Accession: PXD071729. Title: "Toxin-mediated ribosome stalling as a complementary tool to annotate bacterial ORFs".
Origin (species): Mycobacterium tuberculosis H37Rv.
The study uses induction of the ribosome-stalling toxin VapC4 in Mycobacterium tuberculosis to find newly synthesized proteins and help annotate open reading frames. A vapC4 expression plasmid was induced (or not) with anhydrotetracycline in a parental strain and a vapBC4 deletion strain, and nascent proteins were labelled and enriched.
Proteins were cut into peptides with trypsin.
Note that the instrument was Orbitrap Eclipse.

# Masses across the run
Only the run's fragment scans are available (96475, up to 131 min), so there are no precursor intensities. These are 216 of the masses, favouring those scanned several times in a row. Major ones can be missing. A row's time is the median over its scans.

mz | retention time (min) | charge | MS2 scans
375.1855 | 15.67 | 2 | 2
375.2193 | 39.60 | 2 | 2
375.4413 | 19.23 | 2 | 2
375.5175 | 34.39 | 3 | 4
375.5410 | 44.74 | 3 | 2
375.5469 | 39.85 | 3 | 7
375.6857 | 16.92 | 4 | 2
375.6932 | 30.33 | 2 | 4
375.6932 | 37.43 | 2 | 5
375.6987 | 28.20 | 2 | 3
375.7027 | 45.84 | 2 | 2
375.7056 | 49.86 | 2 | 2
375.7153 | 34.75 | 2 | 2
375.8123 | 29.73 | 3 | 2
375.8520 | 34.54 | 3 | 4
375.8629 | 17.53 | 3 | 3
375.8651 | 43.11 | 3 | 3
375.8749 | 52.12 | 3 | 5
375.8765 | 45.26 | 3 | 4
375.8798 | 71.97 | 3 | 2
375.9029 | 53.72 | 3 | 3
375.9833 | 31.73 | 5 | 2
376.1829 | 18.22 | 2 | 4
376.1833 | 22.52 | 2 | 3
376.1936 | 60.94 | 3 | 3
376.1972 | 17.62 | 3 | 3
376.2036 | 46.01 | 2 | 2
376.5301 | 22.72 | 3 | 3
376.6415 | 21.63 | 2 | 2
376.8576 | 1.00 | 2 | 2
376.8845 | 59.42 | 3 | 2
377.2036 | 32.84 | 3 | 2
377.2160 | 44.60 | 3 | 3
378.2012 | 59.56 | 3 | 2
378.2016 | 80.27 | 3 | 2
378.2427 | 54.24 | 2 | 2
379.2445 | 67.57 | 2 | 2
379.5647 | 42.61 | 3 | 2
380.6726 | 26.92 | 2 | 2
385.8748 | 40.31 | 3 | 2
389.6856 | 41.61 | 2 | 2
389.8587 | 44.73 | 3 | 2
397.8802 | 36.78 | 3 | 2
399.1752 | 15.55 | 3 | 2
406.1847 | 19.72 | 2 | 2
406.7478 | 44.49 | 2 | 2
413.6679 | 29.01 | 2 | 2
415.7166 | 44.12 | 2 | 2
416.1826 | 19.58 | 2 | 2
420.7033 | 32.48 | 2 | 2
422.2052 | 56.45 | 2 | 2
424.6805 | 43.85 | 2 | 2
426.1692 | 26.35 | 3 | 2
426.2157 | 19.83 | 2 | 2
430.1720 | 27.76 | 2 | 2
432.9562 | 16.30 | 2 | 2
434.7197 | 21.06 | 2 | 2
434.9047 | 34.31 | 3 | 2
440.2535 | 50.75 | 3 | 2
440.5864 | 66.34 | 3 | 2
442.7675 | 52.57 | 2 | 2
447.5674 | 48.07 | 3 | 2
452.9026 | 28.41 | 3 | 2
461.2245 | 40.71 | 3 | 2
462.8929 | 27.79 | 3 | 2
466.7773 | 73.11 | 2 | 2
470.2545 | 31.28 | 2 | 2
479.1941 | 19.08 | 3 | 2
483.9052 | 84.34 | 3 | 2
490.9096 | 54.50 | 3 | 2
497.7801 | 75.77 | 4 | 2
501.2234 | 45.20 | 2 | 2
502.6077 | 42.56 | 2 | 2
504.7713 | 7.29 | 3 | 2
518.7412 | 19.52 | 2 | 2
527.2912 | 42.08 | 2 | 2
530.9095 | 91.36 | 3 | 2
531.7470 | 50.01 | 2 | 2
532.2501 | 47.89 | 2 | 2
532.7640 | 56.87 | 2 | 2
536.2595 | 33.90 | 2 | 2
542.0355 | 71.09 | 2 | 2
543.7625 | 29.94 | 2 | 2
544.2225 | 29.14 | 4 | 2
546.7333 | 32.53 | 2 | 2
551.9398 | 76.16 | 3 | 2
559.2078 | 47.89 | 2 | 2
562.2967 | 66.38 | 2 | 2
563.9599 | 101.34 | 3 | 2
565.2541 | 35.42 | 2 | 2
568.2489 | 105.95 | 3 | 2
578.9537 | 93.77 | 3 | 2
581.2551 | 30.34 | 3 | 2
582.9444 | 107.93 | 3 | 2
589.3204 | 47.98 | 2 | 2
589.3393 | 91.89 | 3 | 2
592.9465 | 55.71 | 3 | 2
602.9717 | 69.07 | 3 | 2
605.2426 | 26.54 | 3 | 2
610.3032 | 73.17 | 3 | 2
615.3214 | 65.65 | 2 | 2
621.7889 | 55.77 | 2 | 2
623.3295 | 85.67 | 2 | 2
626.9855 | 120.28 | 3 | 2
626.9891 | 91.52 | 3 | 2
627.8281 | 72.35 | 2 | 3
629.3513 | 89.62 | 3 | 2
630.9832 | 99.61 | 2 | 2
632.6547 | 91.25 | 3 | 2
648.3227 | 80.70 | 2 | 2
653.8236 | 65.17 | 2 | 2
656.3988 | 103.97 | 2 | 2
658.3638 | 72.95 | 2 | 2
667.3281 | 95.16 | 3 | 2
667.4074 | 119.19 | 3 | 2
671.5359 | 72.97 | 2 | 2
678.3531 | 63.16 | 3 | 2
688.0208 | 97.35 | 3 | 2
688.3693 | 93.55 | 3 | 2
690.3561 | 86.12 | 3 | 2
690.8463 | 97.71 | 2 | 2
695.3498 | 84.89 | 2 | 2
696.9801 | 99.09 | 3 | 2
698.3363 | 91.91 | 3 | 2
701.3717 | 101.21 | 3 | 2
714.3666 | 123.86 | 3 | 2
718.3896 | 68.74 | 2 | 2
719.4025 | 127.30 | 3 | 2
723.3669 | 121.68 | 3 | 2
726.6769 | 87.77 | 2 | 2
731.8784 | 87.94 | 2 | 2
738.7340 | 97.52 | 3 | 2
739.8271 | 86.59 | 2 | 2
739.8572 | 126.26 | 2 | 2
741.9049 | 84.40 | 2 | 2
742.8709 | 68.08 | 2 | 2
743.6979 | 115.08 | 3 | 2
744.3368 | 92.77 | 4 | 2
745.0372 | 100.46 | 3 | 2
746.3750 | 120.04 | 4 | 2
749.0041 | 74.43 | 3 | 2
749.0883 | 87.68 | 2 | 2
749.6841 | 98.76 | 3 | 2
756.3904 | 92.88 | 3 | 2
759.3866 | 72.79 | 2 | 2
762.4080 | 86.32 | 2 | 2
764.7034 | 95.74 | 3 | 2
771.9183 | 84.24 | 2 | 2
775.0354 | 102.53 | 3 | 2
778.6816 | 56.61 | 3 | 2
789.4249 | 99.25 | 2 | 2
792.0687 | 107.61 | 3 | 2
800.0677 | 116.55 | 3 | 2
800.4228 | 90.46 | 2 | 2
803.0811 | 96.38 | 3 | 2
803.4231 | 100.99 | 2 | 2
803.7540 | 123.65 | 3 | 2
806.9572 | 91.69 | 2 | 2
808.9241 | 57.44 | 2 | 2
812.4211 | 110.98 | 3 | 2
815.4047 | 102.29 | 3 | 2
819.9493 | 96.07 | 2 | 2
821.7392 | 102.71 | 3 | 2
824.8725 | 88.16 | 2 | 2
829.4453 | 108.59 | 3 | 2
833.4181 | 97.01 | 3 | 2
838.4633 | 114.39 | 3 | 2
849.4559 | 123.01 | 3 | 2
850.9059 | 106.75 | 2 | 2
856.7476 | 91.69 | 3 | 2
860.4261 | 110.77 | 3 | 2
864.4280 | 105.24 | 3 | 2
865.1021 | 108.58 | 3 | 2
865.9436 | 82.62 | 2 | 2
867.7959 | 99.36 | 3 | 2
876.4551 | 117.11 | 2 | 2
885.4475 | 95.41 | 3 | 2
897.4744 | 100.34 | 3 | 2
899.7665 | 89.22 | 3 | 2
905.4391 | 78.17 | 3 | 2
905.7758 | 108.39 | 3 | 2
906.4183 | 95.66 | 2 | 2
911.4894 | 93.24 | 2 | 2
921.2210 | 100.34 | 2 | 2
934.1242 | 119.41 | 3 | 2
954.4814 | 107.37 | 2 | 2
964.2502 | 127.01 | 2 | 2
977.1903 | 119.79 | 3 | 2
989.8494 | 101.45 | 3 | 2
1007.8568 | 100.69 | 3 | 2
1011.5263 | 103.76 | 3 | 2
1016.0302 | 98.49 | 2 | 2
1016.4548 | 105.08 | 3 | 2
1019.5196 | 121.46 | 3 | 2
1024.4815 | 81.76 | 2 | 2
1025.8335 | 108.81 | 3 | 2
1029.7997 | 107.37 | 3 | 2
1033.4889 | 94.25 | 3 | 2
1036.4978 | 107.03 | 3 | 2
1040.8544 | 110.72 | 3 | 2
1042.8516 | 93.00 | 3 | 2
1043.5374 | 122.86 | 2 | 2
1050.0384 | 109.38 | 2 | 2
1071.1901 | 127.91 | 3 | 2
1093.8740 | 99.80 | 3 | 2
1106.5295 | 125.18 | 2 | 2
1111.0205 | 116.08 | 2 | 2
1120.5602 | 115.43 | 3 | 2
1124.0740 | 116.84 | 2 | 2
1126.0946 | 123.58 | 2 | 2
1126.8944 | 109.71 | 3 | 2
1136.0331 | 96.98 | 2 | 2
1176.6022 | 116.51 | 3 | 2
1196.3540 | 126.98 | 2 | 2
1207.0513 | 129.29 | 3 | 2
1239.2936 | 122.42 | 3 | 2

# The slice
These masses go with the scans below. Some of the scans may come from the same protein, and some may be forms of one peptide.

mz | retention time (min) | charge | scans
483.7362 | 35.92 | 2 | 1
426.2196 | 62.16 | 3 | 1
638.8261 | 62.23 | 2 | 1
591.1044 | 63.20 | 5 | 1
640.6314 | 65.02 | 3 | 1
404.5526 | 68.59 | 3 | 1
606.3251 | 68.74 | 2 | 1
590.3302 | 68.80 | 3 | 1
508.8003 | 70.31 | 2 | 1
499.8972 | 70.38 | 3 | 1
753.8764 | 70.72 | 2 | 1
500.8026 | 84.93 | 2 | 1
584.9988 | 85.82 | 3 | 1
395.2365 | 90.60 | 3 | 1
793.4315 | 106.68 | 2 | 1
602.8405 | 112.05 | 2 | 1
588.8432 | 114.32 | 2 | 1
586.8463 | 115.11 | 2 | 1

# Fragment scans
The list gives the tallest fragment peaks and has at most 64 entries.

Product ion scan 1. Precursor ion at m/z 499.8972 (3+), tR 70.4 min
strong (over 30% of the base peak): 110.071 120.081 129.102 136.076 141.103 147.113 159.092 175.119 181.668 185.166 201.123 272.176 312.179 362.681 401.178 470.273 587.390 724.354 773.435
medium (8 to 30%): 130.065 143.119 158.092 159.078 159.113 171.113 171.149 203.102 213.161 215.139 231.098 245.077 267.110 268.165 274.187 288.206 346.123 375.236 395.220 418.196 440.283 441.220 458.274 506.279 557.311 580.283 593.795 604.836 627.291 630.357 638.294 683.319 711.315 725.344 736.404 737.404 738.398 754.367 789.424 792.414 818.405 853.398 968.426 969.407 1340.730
Peptide: IWTEDEPWEHR - confident
Source protein: Possible monooxygenase (Rv1936, P95278)
Peaks accounted for:
110.071  Imm-H
158.092  y1-NH3
159.092  Imm-W
175.119  y1
272.176  a2
312.179  y2
346.123  internal-TED
362.681  y5++
418.196  y6-H2O++
441.220  y3
724.354  y5
853.398  y6
968.426  y7

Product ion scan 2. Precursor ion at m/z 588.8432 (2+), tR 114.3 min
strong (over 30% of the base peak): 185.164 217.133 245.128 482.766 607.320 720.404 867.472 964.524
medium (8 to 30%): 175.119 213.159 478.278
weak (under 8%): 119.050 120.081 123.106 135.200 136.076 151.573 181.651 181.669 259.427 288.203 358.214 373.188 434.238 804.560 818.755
Peptide: LVPFIEW[Trp->Kynurenin]LR - fairly confident
Source protein: Inactive dihydropteroate synthase 2 (folP2, P9WNC9)
Peaks accounted for:
120.081  Imm-F
175.119  y1
185.164  a2
213.159  b2
217.133  internal-PF-CO
245.128  internal-PF
288.203  y2
358.214  internal-PFI
434.238  y6++
478.278  y3
482.766  y7++
607.320  y4
720.404  y5
867.472  y6
964.524  y7

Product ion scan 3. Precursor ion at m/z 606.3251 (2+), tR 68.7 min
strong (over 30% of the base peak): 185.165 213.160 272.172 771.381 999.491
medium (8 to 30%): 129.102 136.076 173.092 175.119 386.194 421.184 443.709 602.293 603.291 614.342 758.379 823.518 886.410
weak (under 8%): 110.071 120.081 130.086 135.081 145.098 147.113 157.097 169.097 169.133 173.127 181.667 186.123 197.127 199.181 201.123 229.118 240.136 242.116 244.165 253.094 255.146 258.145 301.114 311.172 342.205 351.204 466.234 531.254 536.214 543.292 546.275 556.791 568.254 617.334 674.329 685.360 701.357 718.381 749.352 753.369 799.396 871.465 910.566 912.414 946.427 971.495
Peptide: VLIDPAHDFGK - confident
Source protein: Inactive dihydropteroate synthase 2 (folP2, P9WNC9)
Peaks accounted for:
110.071  Imm-H
120.081  Imm-F
129.102  y1-H2O
130.086  y1-NH3
147.113  y1
169.097  internal-PA
185.165  a2
186.123  y2-H2O
201.123  internal-ID-CO
213.160  b2
229.118  internal-ID
253.094  internal-HD
342.205  internal-LID
351.204  y3
386.194  y7++
421.184  internal-DPAH
443.709  y8++
466.234  y4
556.791  y10++
568.254  internal-PAHDF
603.291  y5
674.329  y6
753.369  y7-H2O
771.381  y7
886.410  y8
999.491  y9
Further peaks fit a co-eluting peptide: GVTAQEAAAM[Oxidation]IGVASGDPR, 3+, precursor 606.30. Ions: b2 157.097, y1 175.119, b3 258.145, y2 272.172, y5 531.254, y6 602.293, y7 701.357, y8 758.379, b9 799.396, y9 871.465, b10 946.427

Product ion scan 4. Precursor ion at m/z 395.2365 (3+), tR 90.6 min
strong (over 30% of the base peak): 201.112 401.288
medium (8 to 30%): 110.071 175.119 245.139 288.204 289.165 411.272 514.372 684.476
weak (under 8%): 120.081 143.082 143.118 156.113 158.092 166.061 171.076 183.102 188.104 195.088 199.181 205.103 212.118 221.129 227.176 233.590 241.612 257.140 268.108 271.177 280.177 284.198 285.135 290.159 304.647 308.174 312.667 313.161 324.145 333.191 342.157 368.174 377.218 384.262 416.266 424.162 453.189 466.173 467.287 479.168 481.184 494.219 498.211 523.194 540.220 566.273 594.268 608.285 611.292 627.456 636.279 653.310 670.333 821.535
Peptide: NTFHGLLLLR - confident
Source protein: Inactive dihydropteroate synthase 2 (folP2, P9WNC9)
Peaks accounted for:
110.071  Imm-H
120.081  Imm-F
158.092  y1-NH3
175.119  y1
188.104  a2
195.088  internal-HG
199.181  internal-LL-CO
227.176  internal-LL
241.612  b4-H2O++
257.140  internal-FH-CO
271.177  y2-NH3
284.198  internal-GLL
285.135  internal-FH
288.204  y2
308.174  internal-HGL
342.157  internal-FHG
384.262  y3-NH3
401.288  y3
411.272  y7++
514.372  y4
540.220  b5-NH3
627.456  y5
653.310  b6-NH3
670.333  b6
684.476  y6
821.535  y7

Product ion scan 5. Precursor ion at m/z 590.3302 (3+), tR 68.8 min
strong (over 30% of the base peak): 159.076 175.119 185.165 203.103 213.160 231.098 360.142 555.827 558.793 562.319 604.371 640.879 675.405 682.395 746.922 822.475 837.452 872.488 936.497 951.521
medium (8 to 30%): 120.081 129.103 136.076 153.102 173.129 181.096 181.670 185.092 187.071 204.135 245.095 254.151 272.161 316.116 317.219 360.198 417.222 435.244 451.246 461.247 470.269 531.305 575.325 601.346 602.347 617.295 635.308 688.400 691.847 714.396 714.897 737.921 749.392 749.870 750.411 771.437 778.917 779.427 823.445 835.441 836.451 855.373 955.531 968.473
Peptide: VLEM[Oxidation]VASIQGVRPPTR - fairly confident
Source protein: Inactive dihydropteroate synthase 2 (folP2, P9WNC9)
Peaks accounted for:
175.119  y1
185.165  a2
213.160  b2
470.269  y4
555.827  y10++
640.879  y12++
682.395  y13-CH4SO++
714.396  y13++
714.897  y13++ isotope
746.922  y14-CH4SO++
778.917  y14++
Further peaks fit a co-eluting peptide: TEEFASTVLGK, 2+, precursor 591.31. Ions: y2 204.135, b2 231.098, y3 317.219, b3 360.142, y6 604.371, y7 675.405, y8 822.475, y9 951.521

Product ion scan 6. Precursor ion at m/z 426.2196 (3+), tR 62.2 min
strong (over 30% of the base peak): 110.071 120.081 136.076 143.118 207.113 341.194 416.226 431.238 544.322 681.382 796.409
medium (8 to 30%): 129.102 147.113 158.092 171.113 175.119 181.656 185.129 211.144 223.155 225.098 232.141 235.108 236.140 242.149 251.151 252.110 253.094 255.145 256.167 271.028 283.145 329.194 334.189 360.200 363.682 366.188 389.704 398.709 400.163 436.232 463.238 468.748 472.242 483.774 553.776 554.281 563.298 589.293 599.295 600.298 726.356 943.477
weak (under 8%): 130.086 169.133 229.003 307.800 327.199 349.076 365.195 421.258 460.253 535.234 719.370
Peptide: VAYFDHLAQGR - confident
Source protein: Possible monooxygenase (Rv1936, P95278)
Peaks accounted for:
110.071  Imm-H
120.081  Imm-F
136.076  Imm-Y
143.118  a2
158.092  y1-NH3
171.113  b2
175.119  y1
185.129  internal-LA
207.113  internal-AY-CO
223.155  internal-HL-CO
225.098  internal-DH-CO
232.141  y2
235.108  internal-AY
251.151  internal-HL
253.094  internal-DH
341.194  y6++
360.200  y3
389.704  y7-H2O++
398.709  y7++
400.163  internal-FDH
431.238  y4
463.238  b4-H2O
472.242  y8++
544.322  y5
553.776  y9++
554.281  y9++ isotope
589.293  y10++
681.382  y6
796.409  y7
943.477  y8
Further peaks fit a co-eluting peptide: INHAYLFSGPR, 3+, precursor 425.56. Ions: y3 329.194, b3 365.195, y4 416.226, b4 436.232, y5 563.298, b5 599.295

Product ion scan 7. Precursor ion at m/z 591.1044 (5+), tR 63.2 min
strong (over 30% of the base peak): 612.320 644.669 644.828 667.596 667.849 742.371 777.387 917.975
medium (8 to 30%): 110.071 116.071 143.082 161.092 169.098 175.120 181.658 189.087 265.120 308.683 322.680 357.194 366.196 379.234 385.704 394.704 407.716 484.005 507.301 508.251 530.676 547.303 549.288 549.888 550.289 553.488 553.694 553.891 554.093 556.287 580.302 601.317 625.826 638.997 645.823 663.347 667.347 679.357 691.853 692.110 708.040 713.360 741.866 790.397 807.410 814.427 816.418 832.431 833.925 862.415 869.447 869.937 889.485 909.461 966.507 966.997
Peptide: STPPALAGHSTPPALAGHSTLC[Carbamidomethyl]GRPVAGDR - fairly confident
Source protein: Inactive dihydropteroate synthase 2 (folP2, P9WNC9)
Peaks accounted for:
110.071  Imm-H
161.092  a2
169.098  internal-PA
175.120  y1
189.087  b2
379.234  internal-PPAL
407.716  b9-H2O++
547.303  internal-PALAGH
550.289  b12-H2O++
553.488  y28^5
553.694  y28^5 isotope
553.891  y28^5 2nd isotope
554.093  y28^5 3rd isotope
556.287  y16+++
601.317  y11++
612.320  y18+++
644.669  y19+++
644.828  y12++
713.360  y13++
741.866  y14++
742.371  y14++ isotope
777.387  y15++
814.427  b9-H2O
832.431  b9
833.925  y16++
869.447  y17++
909.461  y18-NH3++
917.975  y18++
966.507  y19++

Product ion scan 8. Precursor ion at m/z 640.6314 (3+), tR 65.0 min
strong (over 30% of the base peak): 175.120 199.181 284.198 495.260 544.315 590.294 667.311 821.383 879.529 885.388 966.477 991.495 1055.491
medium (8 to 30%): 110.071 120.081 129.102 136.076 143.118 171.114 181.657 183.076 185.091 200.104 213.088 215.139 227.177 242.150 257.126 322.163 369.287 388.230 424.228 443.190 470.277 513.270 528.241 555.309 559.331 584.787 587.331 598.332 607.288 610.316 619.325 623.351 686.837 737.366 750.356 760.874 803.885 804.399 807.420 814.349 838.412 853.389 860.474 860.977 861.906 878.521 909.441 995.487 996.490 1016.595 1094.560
Peptide: TPDSFYDKGATFSDAAAR - confident
Source protein: Inactive dihydropteroate synthase 2 (folP2, P9WNC9)
Peaks accounted for:
120.081  Imm-F
136.076  Imm-Y
171.114  a2
175.120  y1
388.230  y4
590.294  y6
686.837  y13++
737.366  y7
803.885  y15++
821.383  y8-NH3
838.412  y8
909.441  y9
966.477  y10
1094.560  y11

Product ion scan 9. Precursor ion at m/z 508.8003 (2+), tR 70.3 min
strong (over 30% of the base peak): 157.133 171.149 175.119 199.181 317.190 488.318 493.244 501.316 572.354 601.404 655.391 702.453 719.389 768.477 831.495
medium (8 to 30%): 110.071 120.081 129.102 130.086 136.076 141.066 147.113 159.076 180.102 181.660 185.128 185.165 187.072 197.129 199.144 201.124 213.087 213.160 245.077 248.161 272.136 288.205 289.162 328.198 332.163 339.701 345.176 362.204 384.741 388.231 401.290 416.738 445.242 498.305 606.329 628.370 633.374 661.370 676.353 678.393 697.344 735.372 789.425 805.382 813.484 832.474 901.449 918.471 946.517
Peptide: ALIM[Oxidation]AIVNR - confident
Source protein: Inactive dihydropteroate synthase 2 (folP2, P9WNC9)
Peaks accounted for:
157.133  a2
175.119  y1
185.128  b2
272.136  y2-NH3
289.162  y2
332.163  internal-IM[Oxidation]A
384.741  y7-CH4SO++
388.231  y3
416.738  y7++
501.316  y4
572.354  y5
655.391  y6-CH4SO
719.389  y6
768.477  y7-CH4SO
832.474  y7
Further peaks fit a co-eluting peptide: ADETLSLIR, 2+, precursor 509.28. Ions: b2 187.072, y2 288.205, y3 401.290, y4 488.318, y5 601.404, y6 702.453, y7 831.495, y8 946.517

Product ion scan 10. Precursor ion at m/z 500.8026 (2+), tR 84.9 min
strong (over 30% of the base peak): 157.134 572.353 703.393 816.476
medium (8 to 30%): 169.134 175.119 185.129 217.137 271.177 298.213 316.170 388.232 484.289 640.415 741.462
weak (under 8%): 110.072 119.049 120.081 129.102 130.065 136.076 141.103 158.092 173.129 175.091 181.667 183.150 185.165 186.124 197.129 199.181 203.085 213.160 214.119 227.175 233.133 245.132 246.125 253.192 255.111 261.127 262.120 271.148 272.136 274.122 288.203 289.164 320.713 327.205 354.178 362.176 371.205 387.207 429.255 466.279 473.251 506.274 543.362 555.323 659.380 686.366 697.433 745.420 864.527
Relative to scan 9, this peptide measures about 16.00 Da lighter. The peaks in common include that scan's b2, y1, y2, y3 and y5. Shifted by that mass: that scan's y6 to 703.393, y7 to 816.476.
Peptide: ALIMAIVNR - confident
Source protein: Inactive dihydropteroate synthase 2 (folP2, P9WNC9)
Peaks accounted for:
157.134  a2
158.092  y1-NH3
175.091  internal-MA-CO
175.119  y1
185.129  b2
185.165  internal-IV-CO
186.124  internal-VN-CO
199.181  internal-LI-CO
203.085  internal-MA
213.160  internal-IV
214.119  internal-VN
217.137  internal-IM-CO
227.175  internal-LI
245.132  internal-IM
272.136  y2-NH3
289.164  y2
298.213  b3
316.170  internal-IMA
327.205  internal-IVN
371.205  y3-NH3
388.232  y3
429.255  b4
484.289  y4-NH3
555.323  y5-NH3
572.353  y5
686.366  y6-NH3
703.393  y6
816.476  y7
Further peaks fit a co-eluting peptide: M[Oxidation]ITPAALLR, 2+, precursor 501.29. Ions: b2 261.127, y2 288.203, b3 362.176, y5 543.362, y6 640.415, y7 741.462

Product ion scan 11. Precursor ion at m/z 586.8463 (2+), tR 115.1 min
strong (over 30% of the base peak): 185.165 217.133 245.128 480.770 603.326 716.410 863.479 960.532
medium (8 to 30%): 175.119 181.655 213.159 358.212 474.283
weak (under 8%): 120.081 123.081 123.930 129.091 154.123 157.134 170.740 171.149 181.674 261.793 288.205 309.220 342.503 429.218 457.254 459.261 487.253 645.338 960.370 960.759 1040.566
Against scan 2, this peptide measures about 3.99 Da lighter. Recurring here: scan 2's b2, y1 and y2. Shifted by that mass: that scan's y3 to 474.283, y4 to 603.326, y5 to 716.410, y6 to 863.479, y7 to 960.532.
Peptide: LVPFIEWLR - confident
Source protein: Inactive dihydropteroate synthase 2 (folP2, P9WNC9)
Peaks accounted for:
120.081  Imm-F
175.119  y1
185.165  a2
213.159  b2
217.133  internal-PF-CO
245.128  internal-PF
288.205  y2
358.212  internal-PFI
457.254  y3-NH3
474.283  y3
480.770  y7++
487.253  internal-PFIE
603.326  y4
716.410  y5
863.479  y6
960.532  y7

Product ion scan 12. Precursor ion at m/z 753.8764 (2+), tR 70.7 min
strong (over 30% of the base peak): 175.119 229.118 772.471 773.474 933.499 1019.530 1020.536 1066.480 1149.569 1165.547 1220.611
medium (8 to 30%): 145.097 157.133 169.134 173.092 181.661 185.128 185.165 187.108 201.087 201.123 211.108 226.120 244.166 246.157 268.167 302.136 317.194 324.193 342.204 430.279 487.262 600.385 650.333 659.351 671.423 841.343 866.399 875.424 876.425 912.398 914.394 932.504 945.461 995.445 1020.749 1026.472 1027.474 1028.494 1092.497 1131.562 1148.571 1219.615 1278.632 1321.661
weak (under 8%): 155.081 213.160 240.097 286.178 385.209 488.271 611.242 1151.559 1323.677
Peptide: EVLVAETDEQAFR - confident
Source protein: Possible monooxygenase (Rv1936, P95278)
Peaks accounted for:
175.119  y1
201.123  a2
211.108  b2-H2O
229.118  b2
302.136  internal-AET
324.193  b3-H2O
342.204  b3
866.399  y7
995.445  y8
1066.480  y9
1165.547  y10
1278.632  y11
Further peaks fit a co-eluting peptide: IATAESC[Carbamidomethyl]TAGLLAAR, 2+, precursor 752.89. Ions: b2 185.128, y2 246.157, b3 286.178, y3 317.194, y4 430.279, y6 600.385, y7 671.423, y8 772.471, y9 932.504, y10 1019.530, y11 1148.571, y12 1219.615

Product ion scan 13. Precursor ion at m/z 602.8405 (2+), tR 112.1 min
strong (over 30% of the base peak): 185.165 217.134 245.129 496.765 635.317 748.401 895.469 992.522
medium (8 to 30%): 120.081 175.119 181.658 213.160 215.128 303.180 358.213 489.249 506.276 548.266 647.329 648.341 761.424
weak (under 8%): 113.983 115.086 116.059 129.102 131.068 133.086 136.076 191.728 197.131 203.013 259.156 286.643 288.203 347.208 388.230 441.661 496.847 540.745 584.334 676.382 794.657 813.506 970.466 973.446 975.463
Compared with scan 11, the neutral mass is about 31.99 Da heavier. The peaks in common include that scan's b2, y1 and y2. Shifted by that mass: scan 11's y3 to 506.276, y4 to 635.317, y5 to 748.401, y6 to 895.469, y7 to 992.522.
Peptide: LVPFIEW[Dioxidation]LR - fairly confident
Source protein: Inactive dihydropteroate synthase 2 (folP2, P9WNC9)
Peaks accounted for:
120.081  Imm-F
175.119  y1
185.165  a2
197.131  internal-VP
213.160  b2
217.134  internal-PF-CO
245.129  internal-PF
288.203  y2
358.213  internal-PFI
489.249  y3-NH3
496.765  y7++
506.276  y3
635.317  y4
748.401  y5
895.469  y6
992.522  y7

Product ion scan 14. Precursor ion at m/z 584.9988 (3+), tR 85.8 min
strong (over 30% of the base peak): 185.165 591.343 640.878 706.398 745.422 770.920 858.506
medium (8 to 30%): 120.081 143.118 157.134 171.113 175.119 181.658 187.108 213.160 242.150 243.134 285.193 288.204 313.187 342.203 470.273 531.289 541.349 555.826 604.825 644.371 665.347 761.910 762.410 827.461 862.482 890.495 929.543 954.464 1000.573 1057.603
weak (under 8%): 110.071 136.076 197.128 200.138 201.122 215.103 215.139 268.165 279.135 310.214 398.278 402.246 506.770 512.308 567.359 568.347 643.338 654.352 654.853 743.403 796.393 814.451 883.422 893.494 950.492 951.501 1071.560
Against scan 5, the neutral mass is about 15.99 Da lighter. Shared peaks include scan 5's b2, y1, y4, y10++ and y12++. Shifted by that mass, divided by the ion's charge: that scan's y13++ to 706.398, y14++ to 770.920.
Peptide: VLEMVASIQGVRPPTR - confident
Source protein: Inactive dihydropteroate synthase 2 (folP2, P9WNC9)
Peaks accounted for:
175.119  y1
185.165  a2
201.122  internal-SI
213.160  b2
215.139  internal-LE-CO
243.134  internal-LE
342.203  b3
470.273  y4
512.308  y9++
555.826  y10++
591.343  y11++
640.878  y12++
706.398  y13++
761.910  y14-H2O++
762.410  y14-NH3++
770.920  y14++
827.461  y15++
893.494  y8-NH3
Further peaks fit a co-eluting peptide: LGAALTIQDLR, 2+, precursor 585.85. Ions: b2 171.113, b3 242.150, y2 288.204, b4 313.187, y4 531.289, y5 644.371, y6 745.422, y7 858.506, y8 929.543, y10 1057.603

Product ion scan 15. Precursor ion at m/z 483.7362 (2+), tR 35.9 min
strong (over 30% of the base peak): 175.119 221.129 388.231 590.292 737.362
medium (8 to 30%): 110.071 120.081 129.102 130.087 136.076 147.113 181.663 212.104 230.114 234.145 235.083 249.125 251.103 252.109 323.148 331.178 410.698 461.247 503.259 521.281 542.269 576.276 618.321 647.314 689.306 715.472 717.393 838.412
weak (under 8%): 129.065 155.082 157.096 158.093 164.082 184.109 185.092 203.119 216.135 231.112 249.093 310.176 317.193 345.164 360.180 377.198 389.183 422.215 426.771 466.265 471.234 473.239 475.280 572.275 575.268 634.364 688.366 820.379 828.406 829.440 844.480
Relative to scan 8, this peptide measures about 953.41 Da lighter. Shared peaks include that scan's y1, y4, y6, y7 and y8.
Peptide: GATFSDAAAR - confident
Source protein: Inactive dihydropteroate synthase 2 (folP2, P9WNC9)
Peaks accounted for:
120.081  Imm-F
129.065  b2
158.093  y1-NH3
175.119  y1
212.104  b3-H2O
221.129  internal-TF-CO
230.114  b3
231.112  internal-TF-H2O
249.125  internal-TF
317.193  y3
360.180  y7-H2O++
388.231  y4
410.698  y8-H2O++
503.259  y5
572.275  y6-H2O
590.292  y6
737.362  y7
838.412  y8
Further peaks fit a co-eluting peptide: NHAVVLVSK, 2+, precursor 483.79. Ions: y1 147.113, y2 234.145, b2 252.109, b3 323.148, b4 422.215, b5 521.281, y7 715.472

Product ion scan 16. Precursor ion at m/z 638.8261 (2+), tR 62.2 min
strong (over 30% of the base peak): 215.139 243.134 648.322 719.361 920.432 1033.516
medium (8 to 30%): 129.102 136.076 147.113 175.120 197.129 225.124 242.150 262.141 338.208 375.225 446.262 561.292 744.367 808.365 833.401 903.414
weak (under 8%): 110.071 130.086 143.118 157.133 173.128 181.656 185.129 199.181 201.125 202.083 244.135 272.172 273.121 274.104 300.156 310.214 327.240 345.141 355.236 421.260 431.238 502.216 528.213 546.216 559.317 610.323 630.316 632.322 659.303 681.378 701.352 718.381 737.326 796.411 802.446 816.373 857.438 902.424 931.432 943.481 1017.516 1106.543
Same neutral mass as scan 6, at another charge and at about the same time. Shared peaks include that scan's y1, y4, y6, y7 and y8.
Peptide: VAYFDHLAQGR - fairly confident
Source protein: Possible monooxygenase (Rv1936, P95278)
Peaks accounted for:
110.071  Imm-H
136.076  Imm-Y
143.118  a2
175.120  y1
431.238  y4
630.316  parent-NH3++
681.378  y6
796.411  y7
943.481  y8
1106.543  y9

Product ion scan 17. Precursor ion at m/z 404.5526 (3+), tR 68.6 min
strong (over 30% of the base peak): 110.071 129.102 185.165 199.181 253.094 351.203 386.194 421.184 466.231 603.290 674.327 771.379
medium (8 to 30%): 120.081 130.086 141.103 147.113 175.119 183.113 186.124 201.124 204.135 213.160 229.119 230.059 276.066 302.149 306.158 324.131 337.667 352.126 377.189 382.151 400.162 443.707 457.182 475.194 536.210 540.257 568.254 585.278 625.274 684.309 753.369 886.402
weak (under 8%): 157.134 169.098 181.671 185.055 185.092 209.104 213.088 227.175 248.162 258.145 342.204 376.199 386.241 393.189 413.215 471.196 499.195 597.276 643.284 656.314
Same neutral mass as scan 3, at another charge and at about the same time. Recurring here: that scan's y3, y4, y5, y6, y7, y7++, y8 and y8++.
Peptide: VLIDPAHDFGK - confident
Source protein: Inactive dihydropteroate synthase 2 (folP2, P9WNC9)
Peaks accounted for:
110.071  Imm-H
120.081  Imm-F
129.102  y1-H2O
130.086  y1-NH3
141.103  internal-PA-CO
147.113  y1
169.098  internal-PA
185.092  internal-DP-CO
185.165  a2
186.124  y2-H2O
199.181  internal-LI-CO
201.124  internal-ID-CO
204.135  y2
209.104  internal-AH
213.088  internal-DP
213.160  b2
227.175  internal-LI
229.119  internal-ID
253.094  internal-HD
302.149  y5++
306.158  internal-PAH
324.131  internal-AHD
337.667  y6++
342.204  internal-LID
351.203  y3
377.189  y7-H2O++
386.194  y7++
400.162  internal-HDF
421.184  internal-DPAH
443.707  y8++
457.182  internal-HDFG
466.231  y4
471.196  internal-AHDF
568.254  internal-PAHDF
585.278  y5-H2O
603.290  y5
625.274  internal-PAHDFG
656.314  y6-H2O
674.327  y6
753.369  y7-H2O
771.379  y7
886.402  y8

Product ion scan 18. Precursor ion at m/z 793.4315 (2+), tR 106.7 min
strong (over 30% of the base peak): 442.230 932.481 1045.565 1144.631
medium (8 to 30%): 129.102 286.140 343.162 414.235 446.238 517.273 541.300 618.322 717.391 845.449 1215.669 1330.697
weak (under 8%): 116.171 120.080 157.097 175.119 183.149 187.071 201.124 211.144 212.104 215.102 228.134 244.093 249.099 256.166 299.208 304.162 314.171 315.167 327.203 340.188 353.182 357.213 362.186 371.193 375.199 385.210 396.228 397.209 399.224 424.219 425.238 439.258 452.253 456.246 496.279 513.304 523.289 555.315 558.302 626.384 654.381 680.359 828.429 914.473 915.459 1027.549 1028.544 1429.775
Peptide: GVVDAVISQVTAAAER - confident
Source protein: Inactive dihydropteroate synthase 2 (folP2, P9WNC9)
Peaks accounted for:
129.102  a2
157.097  b2
175.119  y1
187.071  internal-DA
201.124  internal-IS
215.102  internal-VD
228.134  internal-QV
256.166  b3
286.140  internal-VDA
304.162  y2
314.171  internal-VVD
315.167  internal-SQV
343.162  internal-AAAE
353.182  b4-H2O
371.193  b4
375.199  y3
385.210  internal-VVDA
399.224  internal-DAVI
414.235  a5
424.219  b5-H2O
442.230  b5
446.238  y4
513.304  a6
517.273  y5
523.289  y10++
541.300  b6
618.322  y6
626.384  a7
654.381  b7
717.391  y7
828.429  y8-NH3
845.449  y8
914.473  y9-H2O
915.459  y9-NH3
932.481  y9
1027.549  y10-H2O
1028.544  y10-NH3
1045.565  y10
1144.631  y11
1215.669  y12
1330.697  y13
1429.775  y14

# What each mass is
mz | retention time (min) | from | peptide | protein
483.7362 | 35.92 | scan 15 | GATFSDAAAR | folP2
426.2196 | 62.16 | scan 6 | VAYFDHLAQGR | Possible monooxygenase (P95278)
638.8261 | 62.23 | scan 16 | VAYFDHLAQGR | Possible monooxygenase (P95278)
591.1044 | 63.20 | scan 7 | STPPALAGHSTPPALAGHSTLC[Carbamidomethyl]GRPVAGDR | folP2
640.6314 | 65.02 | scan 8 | TPDSFYDKGATFSDAAAR | folP2
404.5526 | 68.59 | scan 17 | VLIDPAHDFGK | folP2
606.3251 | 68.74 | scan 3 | VLIDPAHDFGK | folP2
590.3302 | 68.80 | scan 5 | VLEM[Oxidation]VASIQGVRPPTR | folP2
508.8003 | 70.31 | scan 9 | ALIM[Oxidation]AIVNR | folP2
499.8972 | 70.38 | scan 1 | IWTEDEPWEHR | Possible monooxygenase (P95278)
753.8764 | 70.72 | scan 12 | EVLVAETDEQAFR | Possible monooxygenase (P95278)
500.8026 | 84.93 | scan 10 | ALIMAIVNR | folP2
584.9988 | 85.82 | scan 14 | VLEMVASIQGVRPPTR | folP2
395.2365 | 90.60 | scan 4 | NTFHGLLLLR | folP2
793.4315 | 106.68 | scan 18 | GVVDAVISQVTAAAER | folP2
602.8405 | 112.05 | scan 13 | LVPFIEW[Dioxidation]LR | folP2
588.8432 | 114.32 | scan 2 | LVPFIEW[Trp->Kynurenin]LR | folP2
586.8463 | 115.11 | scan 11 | LVPFIEWLR | folP2

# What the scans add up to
- Scans 1, 6, 12 and 16: 3 peptides of Possible monooxygenase (Rv1936, P95278). These scans cover residues 90-100, 140-150 and 241-253 of its 369 residues.
- Scans 2, 3, 4, 5, 7, 8, 9, 10, 11, 13, 14, 15, 17 and 18: 9 peptides of Inactive dihydropteroate synthase 2 (folP2, P9WNC9). These scans cover residues 12-68, 104-112, 188-203, 214-234 and 297-312 of its 318 residues.